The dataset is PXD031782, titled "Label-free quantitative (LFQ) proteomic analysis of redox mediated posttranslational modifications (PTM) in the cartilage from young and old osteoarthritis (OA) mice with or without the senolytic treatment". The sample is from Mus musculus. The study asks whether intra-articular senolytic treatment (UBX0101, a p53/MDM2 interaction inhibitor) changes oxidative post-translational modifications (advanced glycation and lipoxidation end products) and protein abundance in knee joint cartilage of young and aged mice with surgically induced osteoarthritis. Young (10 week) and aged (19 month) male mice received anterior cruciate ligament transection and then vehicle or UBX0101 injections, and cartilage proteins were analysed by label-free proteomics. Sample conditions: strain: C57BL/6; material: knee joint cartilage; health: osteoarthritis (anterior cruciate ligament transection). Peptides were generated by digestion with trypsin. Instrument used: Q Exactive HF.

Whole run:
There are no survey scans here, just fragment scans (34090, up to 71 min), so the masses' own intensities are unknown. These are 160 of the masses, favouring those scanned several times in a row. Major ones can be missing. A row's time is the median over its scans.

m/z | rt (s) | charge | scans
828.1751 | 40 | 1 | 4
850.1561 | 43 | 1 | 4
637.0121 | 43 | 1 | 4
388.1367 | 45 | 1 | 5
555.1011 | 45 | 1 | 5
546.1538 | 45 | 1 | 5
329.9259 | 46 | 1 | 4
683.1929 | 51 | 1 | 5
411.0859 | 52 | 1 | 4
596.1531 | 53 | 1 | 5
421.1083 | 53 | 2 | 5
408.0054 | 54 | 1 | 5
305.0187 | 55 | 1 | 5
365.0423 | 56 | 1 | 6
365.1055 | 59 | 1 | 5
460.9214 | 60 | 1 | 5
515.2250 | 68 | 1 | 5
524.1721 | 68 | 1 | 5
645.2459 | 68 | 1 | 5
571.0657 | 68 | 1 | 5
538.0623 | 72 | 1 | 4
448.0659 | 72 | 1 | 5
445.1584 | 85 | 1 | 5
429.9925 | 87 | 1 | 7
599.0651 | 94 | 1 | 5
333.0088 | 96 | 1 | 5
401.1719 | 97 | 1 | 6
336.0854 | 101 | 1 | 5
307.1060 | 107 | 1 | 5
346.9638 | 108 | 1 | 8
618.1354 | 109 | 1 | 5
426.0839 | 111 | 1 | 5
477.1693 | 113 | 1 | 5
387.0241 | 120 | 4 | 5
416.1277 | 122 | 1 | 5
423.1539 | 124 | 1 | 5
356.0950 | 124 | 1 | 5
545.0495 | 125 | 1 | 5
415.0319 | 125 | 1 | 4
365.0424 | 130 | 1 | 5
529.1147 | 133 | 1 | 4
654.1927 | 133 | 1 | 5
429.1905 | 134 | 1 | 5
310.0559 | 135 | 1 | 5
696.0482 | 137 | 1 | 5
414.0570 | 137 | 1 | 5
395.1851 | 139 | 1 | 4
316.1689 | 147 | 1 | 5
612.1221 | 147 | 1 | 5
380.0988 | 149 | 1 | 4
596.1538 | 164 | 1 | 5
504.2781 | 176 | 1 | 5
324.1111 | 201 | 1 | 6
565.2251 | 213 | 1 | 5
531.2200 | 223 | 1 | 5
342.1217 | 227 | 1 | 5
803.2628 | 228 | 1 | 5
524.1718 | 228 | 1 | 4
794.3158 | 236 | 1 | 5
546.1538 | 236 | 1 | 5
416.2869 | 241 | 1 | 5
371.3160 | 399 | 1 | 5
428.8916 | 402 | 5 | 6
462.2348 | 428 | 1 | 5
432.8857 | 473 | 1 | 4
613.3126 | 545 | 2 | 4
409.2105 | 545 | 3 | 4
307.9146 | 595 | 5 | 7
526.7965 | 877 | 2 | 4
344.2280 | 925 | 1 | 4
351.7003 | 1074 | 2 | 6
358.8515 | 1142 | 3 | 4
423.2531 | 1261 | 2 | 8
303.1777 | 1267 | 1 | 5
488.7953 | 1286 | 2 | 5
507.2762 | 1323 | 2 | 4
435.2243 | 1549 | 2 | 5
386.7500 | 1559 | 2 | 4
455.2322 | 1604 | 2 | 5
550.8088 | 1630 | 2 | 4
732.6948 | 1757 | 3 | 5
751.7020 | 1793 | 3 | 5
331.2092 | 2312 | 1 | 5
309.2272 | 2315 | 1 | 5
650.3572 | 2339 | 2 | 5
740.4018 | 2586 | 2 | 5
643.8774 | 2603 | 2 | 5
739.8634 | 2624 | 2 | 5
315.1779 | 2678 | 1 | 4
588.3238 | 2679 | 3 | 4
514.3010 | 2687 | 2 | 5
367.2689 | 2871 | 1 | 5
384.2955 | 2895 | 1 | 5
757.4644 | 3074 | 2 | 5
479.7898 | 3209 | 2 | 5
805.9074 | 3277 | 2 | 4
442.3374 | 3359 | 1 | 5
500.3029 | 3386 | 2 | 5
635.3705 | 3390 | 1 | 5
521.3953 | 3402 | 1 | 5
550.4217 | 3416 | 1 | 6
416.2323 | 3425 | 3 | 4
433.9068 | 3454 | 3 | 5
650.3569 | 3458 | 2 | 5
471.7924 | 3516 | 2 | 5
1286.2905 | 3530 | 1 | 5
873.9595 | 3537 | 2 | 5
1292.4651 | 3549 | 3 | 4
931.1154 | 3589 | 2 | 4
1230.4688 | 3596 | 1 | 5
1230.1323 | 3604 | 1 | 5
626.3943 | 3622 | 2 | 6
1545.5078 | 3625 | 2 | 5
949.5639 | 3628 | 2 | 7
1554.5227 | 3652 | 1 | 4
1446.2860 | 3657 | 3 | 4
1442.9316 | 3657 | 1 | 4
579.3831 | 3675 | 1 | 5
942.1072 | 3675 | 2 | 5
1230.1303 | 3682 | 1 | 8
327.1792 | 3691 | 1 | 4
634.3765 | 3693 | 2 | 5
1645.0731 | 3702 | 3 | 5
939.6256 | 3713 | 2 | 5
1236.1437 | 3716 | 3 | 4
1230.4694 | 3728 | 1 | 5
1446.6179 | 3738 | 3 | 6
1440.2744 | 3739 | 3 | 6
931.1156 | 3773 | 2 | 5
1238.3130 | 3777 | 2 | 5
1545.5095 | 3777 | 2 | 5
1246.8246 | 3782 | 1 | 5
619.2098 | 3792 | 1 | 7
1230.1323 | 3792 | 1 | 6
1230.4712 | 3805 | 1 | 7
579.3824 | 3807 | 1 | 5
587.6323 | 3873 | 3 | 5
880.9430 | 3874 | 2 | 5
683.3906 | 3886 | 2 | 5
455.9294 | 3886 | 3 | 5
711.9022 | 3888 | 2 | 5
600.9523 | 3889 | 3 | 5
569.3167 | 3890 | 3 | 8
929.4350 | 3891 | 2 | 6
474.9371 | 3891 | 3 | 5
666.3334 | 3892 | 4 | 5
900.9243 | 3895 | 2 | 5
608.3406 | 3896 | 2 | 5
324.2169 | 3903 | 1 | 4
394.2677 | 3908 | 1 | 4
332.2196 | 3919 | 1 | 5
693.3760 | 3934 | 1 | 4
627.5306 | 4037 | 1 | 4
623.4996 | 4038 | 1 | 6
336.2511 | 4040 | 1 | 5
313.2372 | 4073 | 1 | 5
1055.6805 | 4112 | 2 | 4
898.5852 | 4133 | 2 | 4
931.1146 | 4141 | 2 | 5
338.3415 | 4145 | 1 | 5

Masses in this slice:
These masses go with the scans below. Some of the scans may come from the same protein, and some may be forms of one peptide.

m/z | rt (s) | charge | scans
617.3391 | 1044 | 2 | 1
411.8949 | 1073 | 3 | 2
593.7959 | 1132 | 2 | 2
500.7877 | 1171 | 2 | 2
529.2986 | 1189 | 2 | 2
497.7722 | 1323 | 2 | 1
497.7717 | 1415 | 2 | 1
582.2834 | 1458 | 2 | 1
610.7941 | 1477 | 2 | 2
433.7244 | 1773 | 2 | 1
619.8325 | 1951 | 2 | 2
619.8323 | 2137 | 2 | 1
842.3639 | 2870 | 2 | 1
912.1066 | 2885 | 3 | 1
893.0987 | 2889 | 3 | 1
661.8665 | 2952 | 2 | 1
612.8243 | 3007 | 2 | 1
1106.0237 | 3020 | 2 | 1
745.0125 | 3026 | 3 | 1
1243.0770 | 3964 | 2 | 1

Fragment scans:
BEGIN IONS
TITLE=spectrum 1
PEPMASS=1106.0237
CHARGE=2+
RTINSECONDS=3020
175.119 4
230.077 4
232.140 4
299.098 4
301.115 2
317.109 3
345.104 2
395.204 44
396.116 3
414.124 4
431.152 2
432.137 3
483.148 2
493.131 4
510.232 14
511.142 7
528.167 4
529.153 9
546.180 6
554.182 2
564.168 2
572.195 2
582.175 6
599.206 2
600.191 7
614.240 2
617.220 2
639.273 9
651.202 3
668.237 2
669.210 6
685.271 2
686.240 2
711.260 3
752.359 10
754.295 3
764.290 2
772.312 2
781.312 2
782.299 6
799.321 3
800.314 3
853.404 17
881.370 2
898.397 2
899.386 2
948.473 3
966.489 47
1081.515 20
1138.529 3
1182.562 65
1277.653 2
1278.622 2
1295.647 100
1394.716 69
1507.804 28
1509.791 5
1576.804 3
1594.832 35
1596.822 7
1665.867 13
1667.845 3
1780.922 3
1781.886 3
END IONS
Matched peaks: 175.12 is y1; 232.14 is y2; 395.20 is y3; 510.23 is y4; 639.27 is y5; 752.36 is y6; 853.40 is y7; 966.49 is y8; 1081.52 is y9; 1182.56 is y10; 1295.65 is y11; 1394.72 is y12; 1507.80 is y13; 1594.83 is y14; 1665.87 is y15; 317.11 is b4; 431.15 is b5; 546.18 is b6; 617.22 is b7; 948.47 is y8-H2O; 1278.62 is y11-NH3; 299.10 is b4-H2O; 414.12 is b5-NH3; 528.17 is b6-H2O; 529.15 is b6-NH3; 599.21 is b7-H2O; 600.19 is b7-NH3; 686.24 is b8-H2O; 799.32 is b9-H2O; 898.40 is b10-H2O; 230.08 is int(DN); 301.12 is int(NDA); 345.10 is int(DND); 432.14 is int(SDND)
ID: GGSDNDASLVITDLTLEDYGR [0.99]
Protein: Hyaluronan and proteoglycan link protein 1 (Hapln1, Q9QUP5)

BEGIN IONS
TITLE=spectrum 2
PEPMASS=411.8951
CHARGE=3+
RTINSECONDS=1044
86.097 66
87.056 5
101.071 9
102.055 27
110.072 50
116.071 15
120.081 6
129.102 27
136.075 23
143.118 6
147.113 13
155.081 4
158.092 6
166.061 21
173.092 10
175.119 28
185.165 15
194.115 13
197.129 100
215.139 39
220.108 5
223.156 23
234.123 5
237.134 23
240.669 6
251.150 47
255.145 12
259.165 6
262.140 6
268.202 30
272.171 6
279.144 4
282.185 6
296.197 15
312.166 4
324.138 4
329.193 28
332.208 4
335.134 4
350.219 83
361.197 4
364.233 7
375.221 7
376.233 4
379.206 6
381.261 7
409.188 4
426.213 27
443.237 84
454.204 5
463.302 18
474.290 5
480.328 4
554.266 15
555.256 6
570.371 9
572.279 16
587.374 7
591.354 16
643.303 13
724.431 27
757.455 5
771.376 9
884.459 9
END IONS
Matched peaks: 175.12 is y1; 272.17 is y2; 329.19 is y3; 443.24 is y4; 572.28 is y5; 771.38 is y7; 884.46 is y8; 350.22 is b3; 463.30 is b4; 158.09 is y1-NH3; 255.15 is y2-NH3; 312.17 is y3-NH3; 426.21 is y4-NH3; 554.27 is y5-H2O; 555.26 is y5-NH3; 332.21 is b3-H2O; 185.17 is a2; 155.08 is int(GP); 223.16 is int(IH-CO); 251.15 is int(IH); 364.23 is int(IHI); 379.21 is int(HIQ); 86.10 is imm. L/I; 87.06 is imm. N; 101.07 is imm. Q; 102.06 is imm. E; 110.07 is imm. H
ID: VIHIQAENGPR [0.95]
Protein: Hyaluronan and proteoglycan link protein 1 (Hapln1, Q9QUP5)

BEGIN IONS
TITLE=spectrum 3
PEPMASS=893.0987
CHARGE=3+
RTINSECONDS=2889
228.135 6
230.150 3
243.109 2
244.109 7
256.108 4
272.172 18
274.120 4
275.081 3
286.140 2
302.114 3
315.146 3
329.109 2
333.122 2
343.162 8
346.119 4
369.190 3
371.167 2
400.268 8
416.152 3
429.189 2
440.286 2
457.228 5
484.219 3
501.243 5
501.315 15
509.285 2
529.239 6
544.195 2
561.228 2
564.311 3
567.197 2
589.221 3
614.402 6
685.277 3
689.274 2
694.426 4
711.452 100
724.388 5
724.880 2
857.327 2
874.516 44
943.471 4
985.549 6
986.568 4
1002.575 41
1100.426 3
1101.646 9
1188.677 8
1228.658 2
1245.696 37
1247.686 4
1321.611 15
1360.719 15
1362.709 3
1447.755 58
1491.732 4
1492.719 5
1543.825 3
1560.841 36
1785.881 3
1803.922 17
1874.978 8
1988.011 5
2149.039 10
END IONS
Matched peaks: 272.17 is y2; 400.27 is y3; 501.32 is y4; 614.40 is y5; 711.45 is y6; 874.52 is y7; 1002.58 is y8; 1101.65 is y9; 1188.68 is y10; 1245.70 is y11; 1360.72 is y12; 1447.76 is y13; 724.39 is y13²⁺; 1560.84 is y14; 1874.98 is y17; 2149.04 is y19; 228.14 is b3; 343.16 is b4; 529.24 is b5; 689.27 is b6; 694.43 is y6-NH3; 985.55 is y8-NH3; 1543.83 is y14-NH3; 857.33 is b8-NH3; 1100.43 is b10-NH3; 501.24 is a5; 230.15 is int(TK); 243.11 is int(NAG); 244.11 is int(GW); 274.12 is int(DW-CO); 275.08 is int(C(+57.02)N); 286.14 is int(GLD); 302.11 is int(DW); 315.15 is int(AGW); 346.12 is int(C(+57.02)NA); 429.19 is int(NAGW); 440.29 is int(PITK)
ID: GGLDWC(+57.02)NAGWLSDGSVQYPITKPR [0.99]
Protein: Hyaluronan and proteoglycan link protein 1 (Hapln1, Q9QUP5)

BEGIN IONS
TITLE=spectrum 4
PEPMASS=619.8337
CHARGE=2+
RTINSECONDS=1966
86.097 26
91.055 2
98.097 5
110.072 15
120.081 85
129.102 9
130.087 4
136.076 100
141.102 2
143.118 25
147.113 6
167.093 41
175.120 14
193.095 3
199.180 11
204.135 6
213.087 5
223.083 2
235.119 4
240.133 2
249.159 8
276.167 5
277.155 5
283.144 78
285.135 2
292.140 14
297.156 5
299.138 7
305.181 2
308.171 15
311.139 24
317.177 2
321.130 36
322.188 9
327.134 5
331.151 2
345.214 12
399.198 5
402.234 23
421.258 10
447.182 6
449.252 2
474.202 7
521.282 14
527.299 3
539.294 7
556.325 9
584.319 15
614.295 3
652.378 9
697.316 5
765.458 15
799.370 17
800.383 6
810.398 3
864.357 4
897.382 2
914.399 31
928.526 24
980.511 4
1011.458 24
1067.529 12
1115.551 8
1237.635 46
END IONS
Matched peaks: 147.11 is y1; 345.21 is y3; 539.29 is y4; 652.38 is y5; 765.46 is y6; 928.53 is y7; 311.14 is b2; 474.20 is b3; 129.10 is y1-H2O; 130.09 is y1-NH3; 521.28 is y4-H2O; 283.14 is a2; 249.16 is int(YL-CO); 277.16 is int(YL); 292.14 is int(H(+57.02)P); 299.14 is int(YY-CO); 308.17 is int(IH(+57.02)); 327.13 is int(YY); 421.26 is int(LIH(+57.02)); 584.32 is int(YLIH(+57.02)); 86.10 is imm. L/I; 110.07 is imm. H; 120.08 is imm. F; 136.08 is imm. Y
ID: FYYLIH(+57.02)PTK [0.60]
Protein: Hyaluronan and proteoglycan link protein 1 (Hapln1, Q9QUP5), if the peptide is right

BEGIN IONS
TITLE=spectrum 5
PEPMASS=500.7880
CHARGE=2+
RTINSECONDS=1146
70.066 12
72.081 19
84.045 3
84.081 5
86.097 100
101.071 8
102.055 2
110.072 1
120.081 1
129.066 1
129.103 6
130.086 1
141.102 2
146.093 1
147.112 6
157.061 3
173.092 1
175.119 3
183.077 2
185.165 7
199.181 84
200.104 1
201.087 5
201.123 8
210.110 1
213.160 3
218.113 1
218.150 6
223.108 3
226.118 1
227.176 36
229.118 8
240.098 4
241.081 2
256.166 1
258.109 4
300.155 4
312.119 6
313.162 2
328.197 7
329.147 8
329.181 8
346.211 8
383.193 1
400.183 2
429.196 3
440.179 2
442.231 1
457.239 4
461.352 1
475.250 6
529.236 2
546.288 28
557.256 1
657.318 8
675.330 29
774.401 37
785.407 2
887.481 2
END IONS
Matched peaks: 147.11 is y1; 218.15 is y2; 346.21 is y3; 475.25 is y4; 546.29 is y5; 675.33 is y6; 774.40 is y7; 887.48 is y8; 227.18 is b2; 129.10 is y1-H2O; 130.09 is y1-NH3; 201.12 is y2-NH3; 328.20 is y3-H2O; 329.18 is y3-NH3; 457.24 is y4-H2O; 657.32 is y6-H2O; 199.18 is a2; 173.09 is int(EA-CO); 183.08 is int(EA-H2O); 185.17 is int(LV-CO); 200.10 is int(QA); 201.09 is int(EA); 213.16 is int(LV); 229.12 is int(VE); 240.10 is int(EQ-H2O); 258.11 is int(EQ); 300.16 is int(VEA); 329.15 is int(AEQ); 400.18 is int(AEQA); 429.20 is int(VEAE); 72.08 is imm. V; 84.05 is imm. E-H2O; 84.08 is imm. K-NH3; 86.10 is imm. L/I; 101.07 is imm. Q; 102.06 is imm. E
ID: LLVEAEQAK [0.99]
Protein: Hyaluronan and proteoglycan link protein 1 (Hapln1, Q9QUP5)

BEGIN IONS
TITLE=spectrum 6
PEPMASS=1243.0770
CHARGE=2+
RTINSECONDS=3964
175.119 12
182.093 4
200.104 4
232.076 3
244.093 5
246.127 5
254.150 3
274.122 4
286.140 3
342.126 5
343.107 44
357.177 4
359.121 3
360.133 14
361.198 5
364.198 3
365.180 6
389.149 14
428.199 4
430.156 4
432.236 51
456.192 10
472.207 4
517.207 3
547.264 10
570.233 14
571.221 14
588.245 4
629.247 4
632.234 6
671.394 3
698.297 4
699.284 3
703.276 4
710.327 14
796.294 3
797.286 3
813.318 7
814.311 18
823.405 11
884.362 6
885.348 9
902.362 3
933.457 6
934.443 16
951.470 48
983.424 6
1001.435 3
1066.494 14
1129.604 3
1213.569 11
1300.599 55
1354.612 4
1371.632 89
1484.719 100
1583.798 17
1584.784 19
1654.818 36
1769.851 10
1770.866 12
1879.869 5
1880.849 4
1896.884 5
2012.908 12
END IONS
Matched peaks: 175.12 is y1; 361.20 is y2; 432.24 is y3; 547.26 is y4; 710.33 is y5; 823.41 is y6; 951.47 is y7; 1066.49 is y8; 1213.57 is y9; 1300.60 is y10; 1371.63 is y11; 1484.72 is y12; 1583.80 is y13; 1654.82 is y14; 1769.85 is y15; 200.10 is b2; 360.13 is b3; 588.25 is b5; 902.36 is b8; 1001.44 is b9; 933.46 is y7-H2O; 934.44 is y7-NH3; 1354.61 is y11-NH3; 182.09 is b2-H2O; 342.13 is b3-H2O; 343.11 is b3-NH3; 456.19 is b4-NH3; 570.23 is b5-H2O; 571.22 is b5-NH3; 698.30 is b6-H2O; 699.28 is b6-NH3; 813.32 is b7-H2O; 814.31 is b7-NH3; 884.36 is b8-H2O; 885.35 is b8-NH3; 983.42 is b9-H2O; 232.08 is int(AC(+57.02)); 244.09 is int(DQ); 246.13 is int(C(+57.02)L-CO); 274.12 is int(C(+57.02)L); 286.14 is int(DAV); 357.18 is int(LDQ); 359.12 is int(DQD); 389.15 is int(C(+57.02)LD); 430.16 is int(DQDA); 472.21 is int(LDQD); 517.21 is int(C(+57.02)LDQ); 1770.87 is y15 iso1
ID: QAC(+57.02)LDQDAVIASFDQLYDAWR [0.99]
Protein: Hyaluronan and proteoglycan link protein 1 (Hapln1, Q9QUP5)

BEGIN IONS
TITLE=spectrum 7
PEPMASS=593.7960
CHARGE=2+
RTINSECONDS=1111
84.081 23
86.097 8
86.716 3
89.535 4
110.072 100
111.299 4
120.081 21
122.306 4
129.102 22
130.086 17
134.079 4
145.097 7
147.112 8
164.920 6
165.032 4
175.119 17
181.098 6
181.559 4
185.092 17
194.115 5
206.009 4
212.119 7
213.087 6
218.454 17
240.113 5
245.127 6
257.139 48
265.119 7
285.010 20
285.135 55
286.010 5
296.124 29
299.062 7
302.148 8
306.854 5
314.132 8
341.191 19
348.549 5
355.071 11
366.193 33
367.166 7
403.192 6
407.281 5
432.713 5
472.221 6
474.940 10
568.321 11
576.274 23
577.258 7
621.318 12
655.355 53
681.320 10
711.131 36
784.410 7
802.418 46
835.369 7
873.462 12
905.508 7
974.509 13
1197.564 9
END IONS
Matched peaks: 147.11 is y1; 341.19 is y2; 655.36 is y6; 802.42 is y7; 873.46 is y8; 974.51 is y9; 213.09 is b2; 314.13 is b3; 129.10 is y1-H2O; 130.09 is y1-NH3; 784.41 is y7-H2O; 296.12 is b3-H2O; 367.17 is b4-H2O; 185.09 is a2; 84.08 is imm. K-NH3; 86.10 is imm. L/I; 110.07 is imm. H; 120.08 is imm. F
ID: DPTAFGSGIH(+57.02)K [0.90]
Protein: Hyaluronan and proteoglycan link protein 1 (Hapln1, Q9QUP5)

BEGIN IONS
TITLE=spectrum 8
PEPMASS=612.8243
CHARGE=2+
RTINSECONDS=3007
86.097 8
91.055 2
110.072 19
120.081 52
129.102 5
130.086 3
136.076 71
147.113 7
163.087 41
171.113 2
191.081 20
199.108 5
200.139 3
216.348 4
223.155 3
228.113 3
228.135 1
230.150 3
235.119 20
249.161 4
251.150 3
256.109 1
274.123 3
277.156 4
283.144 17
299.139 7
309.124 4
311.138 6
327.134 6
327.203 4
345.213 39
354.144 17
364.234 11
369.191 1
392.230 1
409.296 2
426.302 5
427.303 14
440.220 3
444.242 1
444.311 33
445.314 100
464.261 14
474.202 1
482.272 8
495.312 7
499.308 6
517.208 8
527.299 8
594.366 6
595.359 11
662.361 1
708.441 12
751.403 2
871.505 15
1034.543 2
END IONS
Matched peaks: 147.11 is y1; 345.21 is y3; 482.27 is y4; 595.36 is y5; 708.44 is y6; 871.51 is y7; 191.08 is b1; 354.14 is b2; 517.21 is b3; 129.10 is y1-H2O; 130.09 is y1-NH3; 230.15 is y2-H2O; 327.20 is y3-H2O; 464.26 is y4-H2O; 163.09 is a1; 171.11 is int(PT-CO); 199.11 is int(PT); 223.16 is int(IH-CO); 235.12 is int(HP); 249.16 is int(YL-CO); 251.15 is int(IH); 277.16 is int(YL); 299.14 is int(YY-CO); 327.13 is int(YY); 364.23 is int(LIH); 440.22 is int(YYL); 527.30 is int(YLIH); 86.10 is imm. L/I; 110.07 is imm. H; 120.08 is imm. F; 136.08 is imm. Y
ID: (+43.01)-FYYLIHPTK [0.85]
Protein: Hyaluronan and proteoglycan link protein 1 (Hapln1, Q9QUP5)

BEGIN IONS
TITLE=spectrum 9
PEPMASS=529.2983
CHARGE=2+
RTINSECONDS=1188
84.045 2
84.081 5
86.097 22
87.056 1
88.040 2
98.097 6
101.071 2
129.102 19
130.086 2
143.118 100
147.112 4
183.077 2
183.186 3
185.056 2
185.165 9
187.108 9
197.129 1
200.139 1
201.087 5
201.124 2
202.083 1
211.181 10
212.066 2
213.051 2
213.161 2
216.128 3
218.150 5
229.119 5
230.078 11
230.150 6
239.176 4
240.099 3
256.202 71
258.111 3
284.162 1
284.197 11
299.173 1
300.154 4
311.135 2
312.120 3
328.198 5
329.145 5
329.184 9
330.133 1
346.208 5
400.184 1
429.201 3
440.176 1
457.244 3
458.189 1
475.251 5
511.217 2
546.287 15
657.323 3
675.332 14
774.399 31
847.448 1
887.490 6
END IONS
Compared with scan 5, this peptide measures about 57.02 Da heavier. Recurring here: that scan's y1, y2, y3, y4, y5, y6, y7 and y8. Shifted by that mass: scan 5's b2 to 284.20.
Matched peaks: 147.11 is y1; 218.15 is y2; 346.21 is y3; 475.25 is y4; 546.29 is y5; 675.33 is y6; 774.40 is y7; 887.49 is y8; 284.20 is b2; 129.10 is y1-H2O; 130.09 is y1-NH3; 200.14 is y2-H2O; 201.12 is y2-NH3; 328.20 is y3-H2O; 329.18 is y3-NH3; 457.24 is y4-H2O; 657.32 is y6-H2O; 143.12 is a1; 256.20 is a2; 183.08 is int(EA-H2O); 185.17 is int(LV-CO); 201.09 is int(EA); 213.16 is int(LV); 229.12 is int(VE); 240.10 is int(EQ-H2O); 258.11 is int(EQ); 300.15 is int(VEA); 311.14 is int(AEQ-H2O); 329.15 is int(AEQ); 400.18 is int(AEQA); 429.20 is int(VEAE); 458.19 is int(EAEQ); 84.05 is imm. E-H2O; 84.08 is imm. K-NH3; 86.10 is imm. L/I; 101.07 is imm. Q
ID: (+57.02)-LLVEAEQAK [0.90]
Protein: Hyaluronan and proteoglycan link protein 1 (Hapln1, Q9QUP5)

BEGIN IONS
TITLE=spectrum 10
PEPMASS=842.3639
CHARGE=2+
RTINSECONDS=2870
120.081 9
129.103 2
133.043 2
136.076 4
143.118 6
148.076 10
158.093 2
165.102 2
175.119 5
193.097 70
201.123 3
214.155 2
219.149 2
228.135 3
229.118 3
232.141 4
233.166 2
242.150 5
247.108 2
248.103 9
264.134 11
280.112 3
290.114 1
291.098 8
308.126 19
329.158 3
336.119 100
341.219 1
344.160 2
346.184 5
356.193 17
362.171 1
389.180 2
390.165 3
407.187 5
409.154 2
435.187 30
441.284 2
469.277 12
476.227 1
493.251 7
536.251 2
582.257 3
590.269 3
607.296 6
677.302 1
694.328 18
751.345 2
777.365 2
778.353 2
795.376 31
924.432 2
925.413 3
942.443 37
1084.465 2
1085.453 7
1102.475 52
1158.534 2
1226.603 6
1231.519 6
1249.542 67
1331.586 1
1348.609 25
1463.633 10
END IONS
Matched peaks: 175.12 is y1; 232.14 is y2; 346.18 is y3; 493.25 is y4; 607.30 is y5; 694.33 is y6; 795.38 is y7; 942.44 is y8; 1102.48 is y9; 1249.54 is y10; 1348.61 is y11; 1463.63 is y12; 336.12 is b2; 435.19 is b3; 582.26 is b4; 158.09 is y1-NH3; 329.16 is y3-NH3; 476.23 is y4-NH3; 590.27 is y5-NH3; 677.30 is y6-NH3; 777.37 is y7-H2O; 778.35 is y7-NH3; 924.43 is y8-H2O; 925.41 is y8-NH3; 1084.47 is y9-H2O; 1085.45 is y9-NH3; 1331.59 is y11-NH3; 193.10 is a1; 308.13 is a2; 362.17 is int(DVF); 409.15 is int(C(+57.02)FT); 120.08 is imm. F; 133.04 is imm. C(cam); 136.08 is imm. Y
ID: (+57.02)-YDVFC(+57.02)FTSNFNGR [0.90]
Protein: Hyaluronan and proteoglycan link protein 1 (Hapln1, Q9QUP5)

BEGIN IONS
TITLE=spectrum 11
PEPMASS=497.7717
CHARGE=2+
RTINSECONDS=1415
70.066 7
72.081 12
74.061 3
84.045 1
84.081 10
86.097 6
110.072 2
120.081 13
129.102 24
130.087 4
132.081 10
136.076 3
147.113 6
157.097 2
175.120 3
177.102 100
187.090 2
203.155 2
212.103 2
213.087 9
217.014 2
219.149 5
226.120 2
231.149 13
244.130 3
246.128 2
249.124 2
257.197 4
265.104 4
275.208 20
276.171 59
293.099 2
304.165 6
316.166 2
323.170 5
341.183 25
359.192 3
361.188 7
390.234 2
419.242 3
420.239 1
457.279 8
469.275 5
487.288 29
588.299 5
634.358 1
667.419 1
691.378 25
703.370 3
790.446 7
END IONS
Matched peaks: 147.11 is y1; 275.21 is y2; 390.23 is y3; 487.29 is y4; 634.36 is y5; 691.38 is y6; 790.45 is y7; 304.17 is b2; 361.19 is b3; 129.10 is y1-H2O; 130.09 is y1-NH3; 257.20 is y2-H2O; 469.28 is y4-H2O; 177.10 is a1; 276.17 is a2; 157.10 is int(VG); 213.09 is int(PD); 244.13 is int(DK); 341.18 is int(PDK); 70.07 is imm. P; 72.08 is imm. V; 84.08 is imm. K-NH3; 120.08 is imm. F
ID: (+57.02)-FVGFPDKK [0.90]
Protein: Hyaluronan and proteoglycan link protein 1 (Hapln1, Q9QUP5)

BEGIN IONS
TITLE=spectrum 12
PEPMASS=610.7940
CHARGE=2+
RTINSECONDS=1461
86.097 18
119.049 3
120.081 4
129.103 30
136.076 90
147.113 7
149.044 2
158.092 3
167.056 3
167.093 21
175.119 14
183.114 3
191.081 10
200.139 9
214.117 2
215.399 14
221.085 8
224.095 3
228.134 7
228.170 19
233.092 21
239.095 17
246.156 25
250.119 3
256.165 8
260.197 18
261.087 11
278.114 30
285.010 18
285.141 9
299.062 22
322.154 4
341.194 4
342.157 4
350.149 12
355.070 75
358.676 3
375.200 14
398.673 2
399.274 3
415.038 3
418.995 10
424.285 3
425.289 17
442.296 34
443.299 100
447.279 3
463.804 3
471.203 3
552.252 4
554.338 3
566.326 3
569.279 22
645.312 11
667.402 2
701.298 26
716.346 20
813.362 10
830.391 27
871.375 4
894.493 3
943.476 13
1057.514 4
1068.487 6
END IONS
Matched peaks: 175.12 is y1; 246.16 is y2; 375.20 is y3; 569.28 is y4; 285.14 is y4²⁺; 716.35 is y5; 358.68 is y5²⁺; 830.39 is y6; 943.48 is y7; 1057.51 is y8; 278.11 is b2; 158.09 is y1-NH3; 552.25 is y4-NH3; 813.36 is y6-NH3; 261.09 is b2-NH3; 250.12 is a2; 471.20 is int(FH(+57.02)E); 86.10 is imm. L/I; 120.08 is imm. F; 136.08 is imm. Y
ID: YNLNFH(+57.02)EAR [0.75]
Protein: Hyaluronan and proteoglycan link protein 1 (Hapln1, Q9QUP5), if the peptide is right

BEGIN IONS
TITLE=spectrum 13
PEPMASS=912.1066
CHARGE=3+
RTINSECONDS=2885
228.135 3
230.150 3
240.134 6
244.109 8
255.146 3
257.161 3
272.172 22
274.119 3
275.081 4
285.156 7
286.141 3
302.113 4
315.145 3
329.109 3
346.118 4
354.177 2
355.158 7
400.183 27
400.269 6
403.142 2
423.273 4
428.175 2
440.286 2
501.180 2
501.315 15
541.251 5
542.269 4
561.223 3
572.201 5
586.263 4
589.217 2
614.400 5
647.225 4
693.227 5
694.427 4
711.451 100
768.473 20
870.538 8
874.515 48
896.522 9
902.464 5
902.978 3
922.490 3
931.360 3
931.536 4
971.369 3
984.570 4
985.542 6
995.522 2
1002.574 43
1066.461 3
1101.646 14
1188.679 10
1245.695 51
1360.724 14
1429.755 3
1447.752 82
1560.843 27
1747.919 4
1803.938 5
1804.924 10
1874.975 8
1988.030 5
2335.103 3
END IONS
Against scan 3, the neutral mass is about 57.02 Da heavier. Shared peaks include scan 3's y8, y9, y10, y11, y12, y13, y14 and y17. Moved by the same mass: scan 3's b3 to 285.16, b4 to 400.18, b5 to 586.26.
Matched peaks: 272.17 is y2; 400.27 is y3; 501.32 is y4; 614.40 is y5; 711.45 is y6; 874.52 is y7; 1002.57 is y8; 1101.65 is y9; 1188.68 is y10; 1245.70 is y11; 1360.72 is y12; 1447.75 is y13; 1560.84 is y14; 1803.94 is y16; 1874.98 is y17; 285.16 is b3; 400.18 is b4; 586.26 is b5; 255.15 is y2-NH3; 694.43 is y6-NH3; 984.57 is y8-H2O; 985.54 is y8-NH3; 1429.76 is y13-H2O; 971.37 is b9-NH3; 257.16 is a3; 228.14 is int(VQ); 230.15 is int(TK); 244.11 is int(GW); 274.12 is int(DW-CO); 275.08 is int(C(+57.02)N); 286.14 is int(GLD); 302.11 is int(DW); 315.15 is int(AGW); 346.12 is int(C(+57.02)NA); 403.14 is int(C(+57.02)NAG); 440.29 is int(PITK)
ID: (+57.02)-GGLDWC(+57.02)NAGWLSDGSVQYPITKPR [0.70]
Protein: Hyaluronan and proteoglycan link protein 1 (Hapln1, Q9QUP5), if the peptide is right

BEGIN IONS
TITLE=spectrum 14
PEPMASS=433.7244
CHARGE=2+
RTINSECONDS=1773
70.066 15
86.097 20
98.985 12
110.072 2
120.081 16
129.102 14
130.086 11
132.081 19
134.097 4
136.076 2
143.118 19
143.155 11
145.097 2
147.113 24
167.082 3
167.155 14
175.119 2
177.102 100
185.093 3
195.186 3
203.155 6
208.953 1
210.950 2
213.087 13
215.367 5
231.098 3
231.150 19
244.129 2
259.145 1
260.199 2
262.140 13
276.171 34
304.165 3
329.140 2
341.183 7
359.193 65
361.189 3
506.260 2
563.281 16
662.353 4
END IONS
Compared with scan 11, the neutral mass is about 128.09 Da lighter. The peaks in common include that scan's b2, b3 and y1. Shifted by that mass: that scan's y3 to 262.14 (y2 here), y4 to 359.19 (y3 here), y5 to 506.26 (y4 here), y6 to 563.28 (y5 here), y7 to 662.35 (y6 here).
Matched peaks: 147.11 is y1; 262.14 is y2; 359.19 is y3; 506.26 is y4; 563.28 is y5; 662.35 is y6; 304.17 is b2; 361.19 is b3; 129.10 is y1-H2O; 130.09 is y1-NH3; 244.13 is y2-H2O; 341.18 is y3-H2O; 177.10 is a1; 276.17 is a2; 185.09 is int(PD-CO); 213.09 is int(PD); 70.07 is imm. P; 120.08 is imm. F
ID: (+57.02)-FVGFPDK [0.90]
Protein: Hyaluronan and proteoglycan link protein 1 (Hapln1, Q9QUP5)

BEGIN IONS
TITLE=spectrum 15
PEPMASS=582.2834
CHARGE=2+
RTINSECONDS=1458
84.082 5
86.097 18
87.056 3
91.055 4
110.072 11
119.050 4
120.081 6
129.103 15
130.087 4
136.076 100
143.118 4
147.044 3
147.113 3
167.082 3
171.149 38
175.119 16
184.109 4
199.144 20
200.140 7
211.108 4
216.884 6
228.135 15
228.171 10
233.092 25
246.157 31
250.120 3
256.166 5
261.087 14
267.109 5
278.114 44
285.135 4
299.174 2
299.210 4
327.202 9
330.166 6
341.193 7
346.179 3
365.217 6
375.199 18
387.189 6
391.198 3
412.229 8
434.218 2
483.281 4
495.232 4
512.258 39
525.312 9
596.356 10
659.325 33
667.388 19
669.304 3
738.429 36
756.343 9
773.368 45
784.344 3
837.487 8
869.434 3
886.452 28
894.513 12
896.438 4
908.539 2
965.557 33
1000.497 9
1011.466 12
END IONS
Matched peaks: 175.12 is y1; 246.16 is y2; 375.20 is y3; 512.26 is y4; 659.33 is y5; 330.17 is y5²⁺; 773.37 is y6; 387.19 is y6²⁺; 886.45 is y7; 1000.50 is y8; 278.11 is b2; 391.20 is b3; 495.23 is b8²⁺; 756.34 is y6-NH3; 869.43 is y7-NH3; 261.09 is b2-NH3; 250.12 is a2; 200.14 is int(NL-CO); 228.14 is int(NL); 267.11 is int(HE); 285.14 is int(FH); 86.10 is imm. L/I; 87.06 is imm. N; 110.07 is imm. H; 120.08 is imm. F; 136.08 is imm. Y
ID: YNLNFHEAR [0.99]
Protein: Hyaluronan and proteoglycan link protein 1 (Hapln1, Q9QUP5)

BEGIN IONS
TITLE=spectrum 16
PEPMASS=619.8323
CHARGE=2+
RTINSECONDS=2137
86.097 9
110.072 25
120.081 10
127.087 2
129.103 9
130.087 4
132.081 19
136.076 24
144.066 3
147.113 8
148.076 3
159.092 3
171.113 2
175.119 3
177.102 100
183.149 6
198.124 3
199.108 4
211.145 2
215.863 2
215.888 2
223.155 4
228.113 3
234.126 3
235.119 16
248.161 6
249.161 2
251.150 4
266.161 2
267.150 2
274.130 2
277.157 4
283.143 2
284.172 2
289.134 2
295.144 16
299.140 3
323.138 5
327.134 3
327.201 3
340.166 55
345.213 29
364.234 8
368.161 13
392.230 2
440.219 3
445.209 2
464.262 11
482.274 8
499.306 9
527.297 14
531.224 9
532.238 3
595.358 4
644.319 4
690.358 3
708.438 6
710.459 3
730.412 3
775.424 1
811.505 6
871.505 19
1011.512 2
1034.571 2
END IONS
Relative to scan 8, this peptide measures about 14.02 Da heavier. Shared peaks include that scan's y1, y3, y4, y5, y6 and y7. Shifted by that mass: scan 8's b2 to 368.16, b3 to 531.22.
Matched peaks: 147.11 is y1; 248.16 is y2; 345.21 is y3; 482.27 is y4; 595.36 is y5; 708.44 is y6; 871.51 is y7; 1034.57 is y8; 368.16 is b2; 531.22 is b3; 129.10 is y1-H2O; 130.09 is y1-NH3; 327.20 is y3-H2O; 464.26 is y4-H2O; 177.10 is a1; 340.17 is a2; 171.11 is int(PT-CO); 199.11 is int(PT); 223.16 is int(IH-CO); 235.12 is int(HP); 249.16 is int(YL-CO); 251.15 is int(IH); 277.16 is int(YL); 299.14 is int(YY-CO); 327.13 is int(YY); 364.23 is int(LIH); 440.22 is int(YYL); 527.30 is int(YLIH); 86.10 is imm. L/I; 110.07 is imm. H; 120.08 is imm. F; 136.08 is imm. Y
ID: (+57.02)-FYYLIHPTK [0.85]
Protein: Hyaluronan and proteoglycan link protein 1 (Hapln1, Q9QUP5)

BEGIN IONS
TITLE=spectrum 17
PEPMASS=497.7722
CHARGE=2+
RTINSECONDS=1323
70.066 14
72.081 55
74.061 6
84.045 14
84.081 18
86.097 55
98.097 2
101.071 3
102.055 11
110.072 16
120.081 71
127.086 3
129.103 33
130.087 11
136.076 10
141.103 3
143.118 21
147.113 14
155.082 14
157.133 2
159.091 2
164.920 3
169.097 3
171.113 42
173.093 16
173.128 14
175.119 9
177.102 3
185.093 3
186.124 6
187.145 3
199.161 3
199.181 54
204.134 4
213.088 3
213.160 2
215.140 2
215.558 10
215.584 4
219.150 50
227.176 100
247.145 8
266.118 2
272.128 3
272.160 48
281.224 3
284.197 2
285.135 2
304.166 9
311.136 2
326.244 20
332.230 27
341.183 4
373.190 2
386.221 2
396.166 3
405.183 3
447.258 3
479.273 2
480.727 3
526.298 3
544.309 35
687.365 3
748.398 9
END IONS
Matched peaks: 147.11 is y1; 332.23 is y2; 447.26 is y3; 544.31 is y4; 748.40 is y6; 247.15 is b2; 304.17 is b3; 129.10 is y1-H2O; 130.09 is y1-NH3; 526.30 is y4-H2O; 219.15 is a2; 70.07 is imm. P; 72.08 is imm. V; 84.08 is imm. K-NH3; 120.08 is imm. F
ID: FVGFPDK(+57.02)K [0.75]
Protein: Hyaluronan and proteoglycan link protein 1 (Hapln1, Q9QUP5), if the peptide is right

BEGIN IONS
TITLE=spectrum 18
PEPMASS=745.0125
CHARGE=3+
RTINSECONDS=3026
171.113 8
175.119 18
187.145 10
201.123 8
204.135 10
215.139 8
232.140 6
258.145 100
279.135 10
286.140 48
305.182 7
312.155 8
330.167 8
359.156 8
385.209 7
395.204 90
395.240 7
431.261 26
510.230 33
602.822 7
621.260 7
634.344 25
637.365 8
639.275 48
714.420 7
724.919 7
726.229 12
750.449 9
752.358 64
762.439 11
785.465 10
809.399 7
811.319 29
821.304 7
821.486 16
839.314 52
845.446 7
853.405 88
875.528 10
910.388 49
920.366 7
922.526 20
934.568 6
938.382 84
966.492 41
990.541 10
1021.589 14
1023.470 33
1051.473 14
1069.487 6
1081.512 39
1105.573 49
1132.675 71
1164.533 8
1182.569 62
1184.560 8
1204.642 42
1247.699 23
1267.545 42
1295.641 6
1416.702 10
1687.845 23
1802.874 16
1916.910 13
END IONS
Relative to scan 1, the neutral mass is about 21.98 Da heavier. The peaks in common include scan 1's y4, y5, y6, y7, y8, y9, y10 and y11.
Matched peaks: 175.12 is y1; 232.14 is y2; 395.20 is y3; 510.23 is y4; 639.28 is y5; 752.36 is y6; 853.41 is y7; 966.49 is y8; 1081.51 is y9; 1182.57 is y10; 1295.64 is y11; 1802.87 is y16; 1916.91 is y17; 726.23 is b8; 839.31 is b9; 938.38 is b10; 1051.47 is b11; 1267.55 is b13; 621.26 is y5-H2O; 821.30 is b9-H2O; 920.37 is b10-H2O; 811.32 is a9; 910.39 is a10; 1023.47 is a11; 187.15 is int(IT-CO); 201.12 is int(SL); 215.14 is int(IT); 312.16 is int(ITD-H2O); 330.17 is int(ITD)
ID: GGSDNDASLVITDLTLEDYGR plus a sodium ion in place of a proton (+21.982 Da), site not determined [0.90]
Protein: Hyaluronan and proteoglycan link protein 1 (Hapln1, Q9QUP5)

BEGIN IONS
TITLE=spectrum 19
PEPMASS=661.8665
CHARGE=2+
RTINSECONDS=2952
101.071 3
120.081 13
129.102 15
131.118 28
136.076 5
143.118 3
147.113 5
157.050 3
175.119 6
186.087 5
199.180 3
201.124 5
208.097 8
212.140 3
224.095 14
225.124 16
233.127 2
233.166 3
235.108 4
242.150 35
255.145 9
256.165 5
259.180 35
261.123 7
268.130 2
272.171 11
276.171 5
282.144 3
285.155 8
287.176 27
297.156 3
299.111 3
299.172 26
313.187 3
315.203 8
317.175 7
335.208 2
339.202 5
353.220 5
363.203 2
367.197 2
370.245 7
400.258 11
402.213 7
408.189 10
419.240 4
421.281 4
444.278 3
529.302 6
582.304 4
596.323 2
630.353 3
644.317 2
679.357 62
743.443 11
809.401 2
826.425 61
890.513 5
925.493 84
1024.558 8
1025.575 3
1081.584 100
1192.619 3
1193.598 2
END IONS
Matched peaks: 175.12 is y1; 272.17 is y2; 419.24 is y3; 582.30 is y4; 679.36 is y5; 826.43 is y6; 925.49 is y7; 1024.56 is y8; 1081.58 is y9; 242.15 is b2; 299.17 is b3; 255.15 is y2-NH3; 402.21 is y3-NH3; 809.40 is y6-NH3; 1192.62 is y10-NH3; 225.12 is b2-NH3; 282.14 is b3-NH3; 186.09 is int(QG); 233.13 is int(PY-CO); 256.17 is int(GVV); 261.12 is int(PY); 285.16 is int(QGV); 408.19 is int(FPY); 101.07 is imm. Q; 120.08 is imm. F; 136.08 is imm. Y
ID: LQGVVFPYFPR [0.99]
Protein: Hyaluronan and proteoglycan link protein 1 (Hapln1, Q9QUP5)

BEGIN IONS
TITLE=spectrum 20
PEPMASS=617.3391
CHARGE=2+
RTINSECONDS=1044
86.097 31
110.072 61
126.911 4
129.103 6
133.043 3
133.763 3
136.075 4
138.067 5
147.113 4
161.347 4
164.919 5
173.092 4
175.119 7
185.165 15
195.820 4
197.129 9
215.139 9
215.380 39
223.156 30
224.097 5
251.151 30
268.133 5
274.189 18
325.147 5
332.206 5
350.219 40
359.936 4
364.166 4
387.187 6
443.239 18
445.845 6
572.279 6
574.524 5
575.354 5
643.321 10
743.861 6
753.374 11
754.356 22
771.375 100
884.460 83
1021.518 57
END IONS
Same neutral mass as scan 2, in a different charge state and at about the same time. Shared peaks include scan 2's b3, y1, y4, y5, y7 and y8.
Matched peaks: 175.12 is y1; 443.24 is y4; 572.28 is y5; 643.32 is y6; 771.38 is y7; 884.46 is y8; 1021.52 is y9; 350.22 is b3; 754.36 is y7-NH3; 332.21 is b3-H2O; 185.17 is a2; 223.16 is int(IH-CO); 251.15 is int(IH); 86.10 is imm. L/I; 110.07 is imm. H
ID: VIHIQAENGPR [0.99]
Protein: Hyaluronan and proteoglycan link protein 1 (Hapln1, Q9QUP5)

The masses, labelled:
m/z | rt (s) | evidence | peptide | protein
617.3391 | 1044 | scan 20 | VIHIQAENGPR | Hapln1
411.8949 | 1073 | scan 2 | VIHIQAENGPR | Hapln1
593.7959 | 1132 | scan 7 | DPTAFGSGIH(+57.02)K | Hapln1
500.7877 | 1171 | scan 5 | LLVEAEQAK | Hapln1
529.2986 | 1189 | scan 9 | (+57.02)-LLVEAEQAK | Hapln1
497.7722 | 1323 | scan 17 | FVGFPDK(+57.02)K (uncertain) | Hapln1, if the peptide is right
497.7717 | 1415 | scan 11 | (+57.02)-FVGFPDKK | Hapln1
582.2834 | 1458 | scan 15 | YNLNFHEAR | Hapln1
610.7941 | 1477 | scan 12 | YNLNFH(+57.02)EAR (uncertain) | Hapln1, if the peptide is right
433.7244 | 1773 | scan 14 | (+57.02)-FVGFPDK | Hapln1
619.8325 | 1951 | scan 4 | FYYLIH(+57.02)PTK (uncertain) | Hapln1, if the peptide is right
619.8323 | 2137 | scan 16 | (+57.02)-FYYLIHPTK | Hapln1
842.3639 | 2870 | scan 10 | (+57.02)-YDVFC(+57.02)FTSNFNGR | Hapln1
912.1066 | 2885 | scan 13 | (+57.02)-GGLDWC(+57.02)NAGWLSDGSVQYPITKPR (uncertain) | Hapln1, if the peptide is right
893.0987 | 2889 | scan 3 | GGLDWC(+57.02)NAGWLSDGSVQYPITKPR | Hapln1
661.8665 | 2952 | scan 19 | LQGVVFPYFPR | Hapln1
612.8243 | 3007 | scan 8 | (+43.01)-FYYLIHPTK | Hapln1
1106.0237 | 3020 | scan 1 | GGSDNDASLVITDLTLEDYGR | Hapln1
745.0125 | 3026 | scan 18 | GGSDNDASLVITDLTLEDYGR with a sodium ion in place of a proton (+21.982 Da) (unlocalised) | Hapln1
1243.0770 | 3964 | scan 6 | QAC(+57.02)LDQDAVIASFDQLYDAWR | Hapln1

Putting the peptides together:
- Scans 1, 2, 3, 5, 6, 7, 8, 9, 10, 11, 14, 15, 16, 18, 19 and 20: 12 peptides of Hyaluronan and proteoglycan link protein 1 (Hapln1, Q9QUP5). These scans cover residues 31-50, 68-78, 118-138, 158-168, 172-225, 250-271 and 336-343 of its 356 residues. Scans 4, 12, 13 and 17 may belong here too.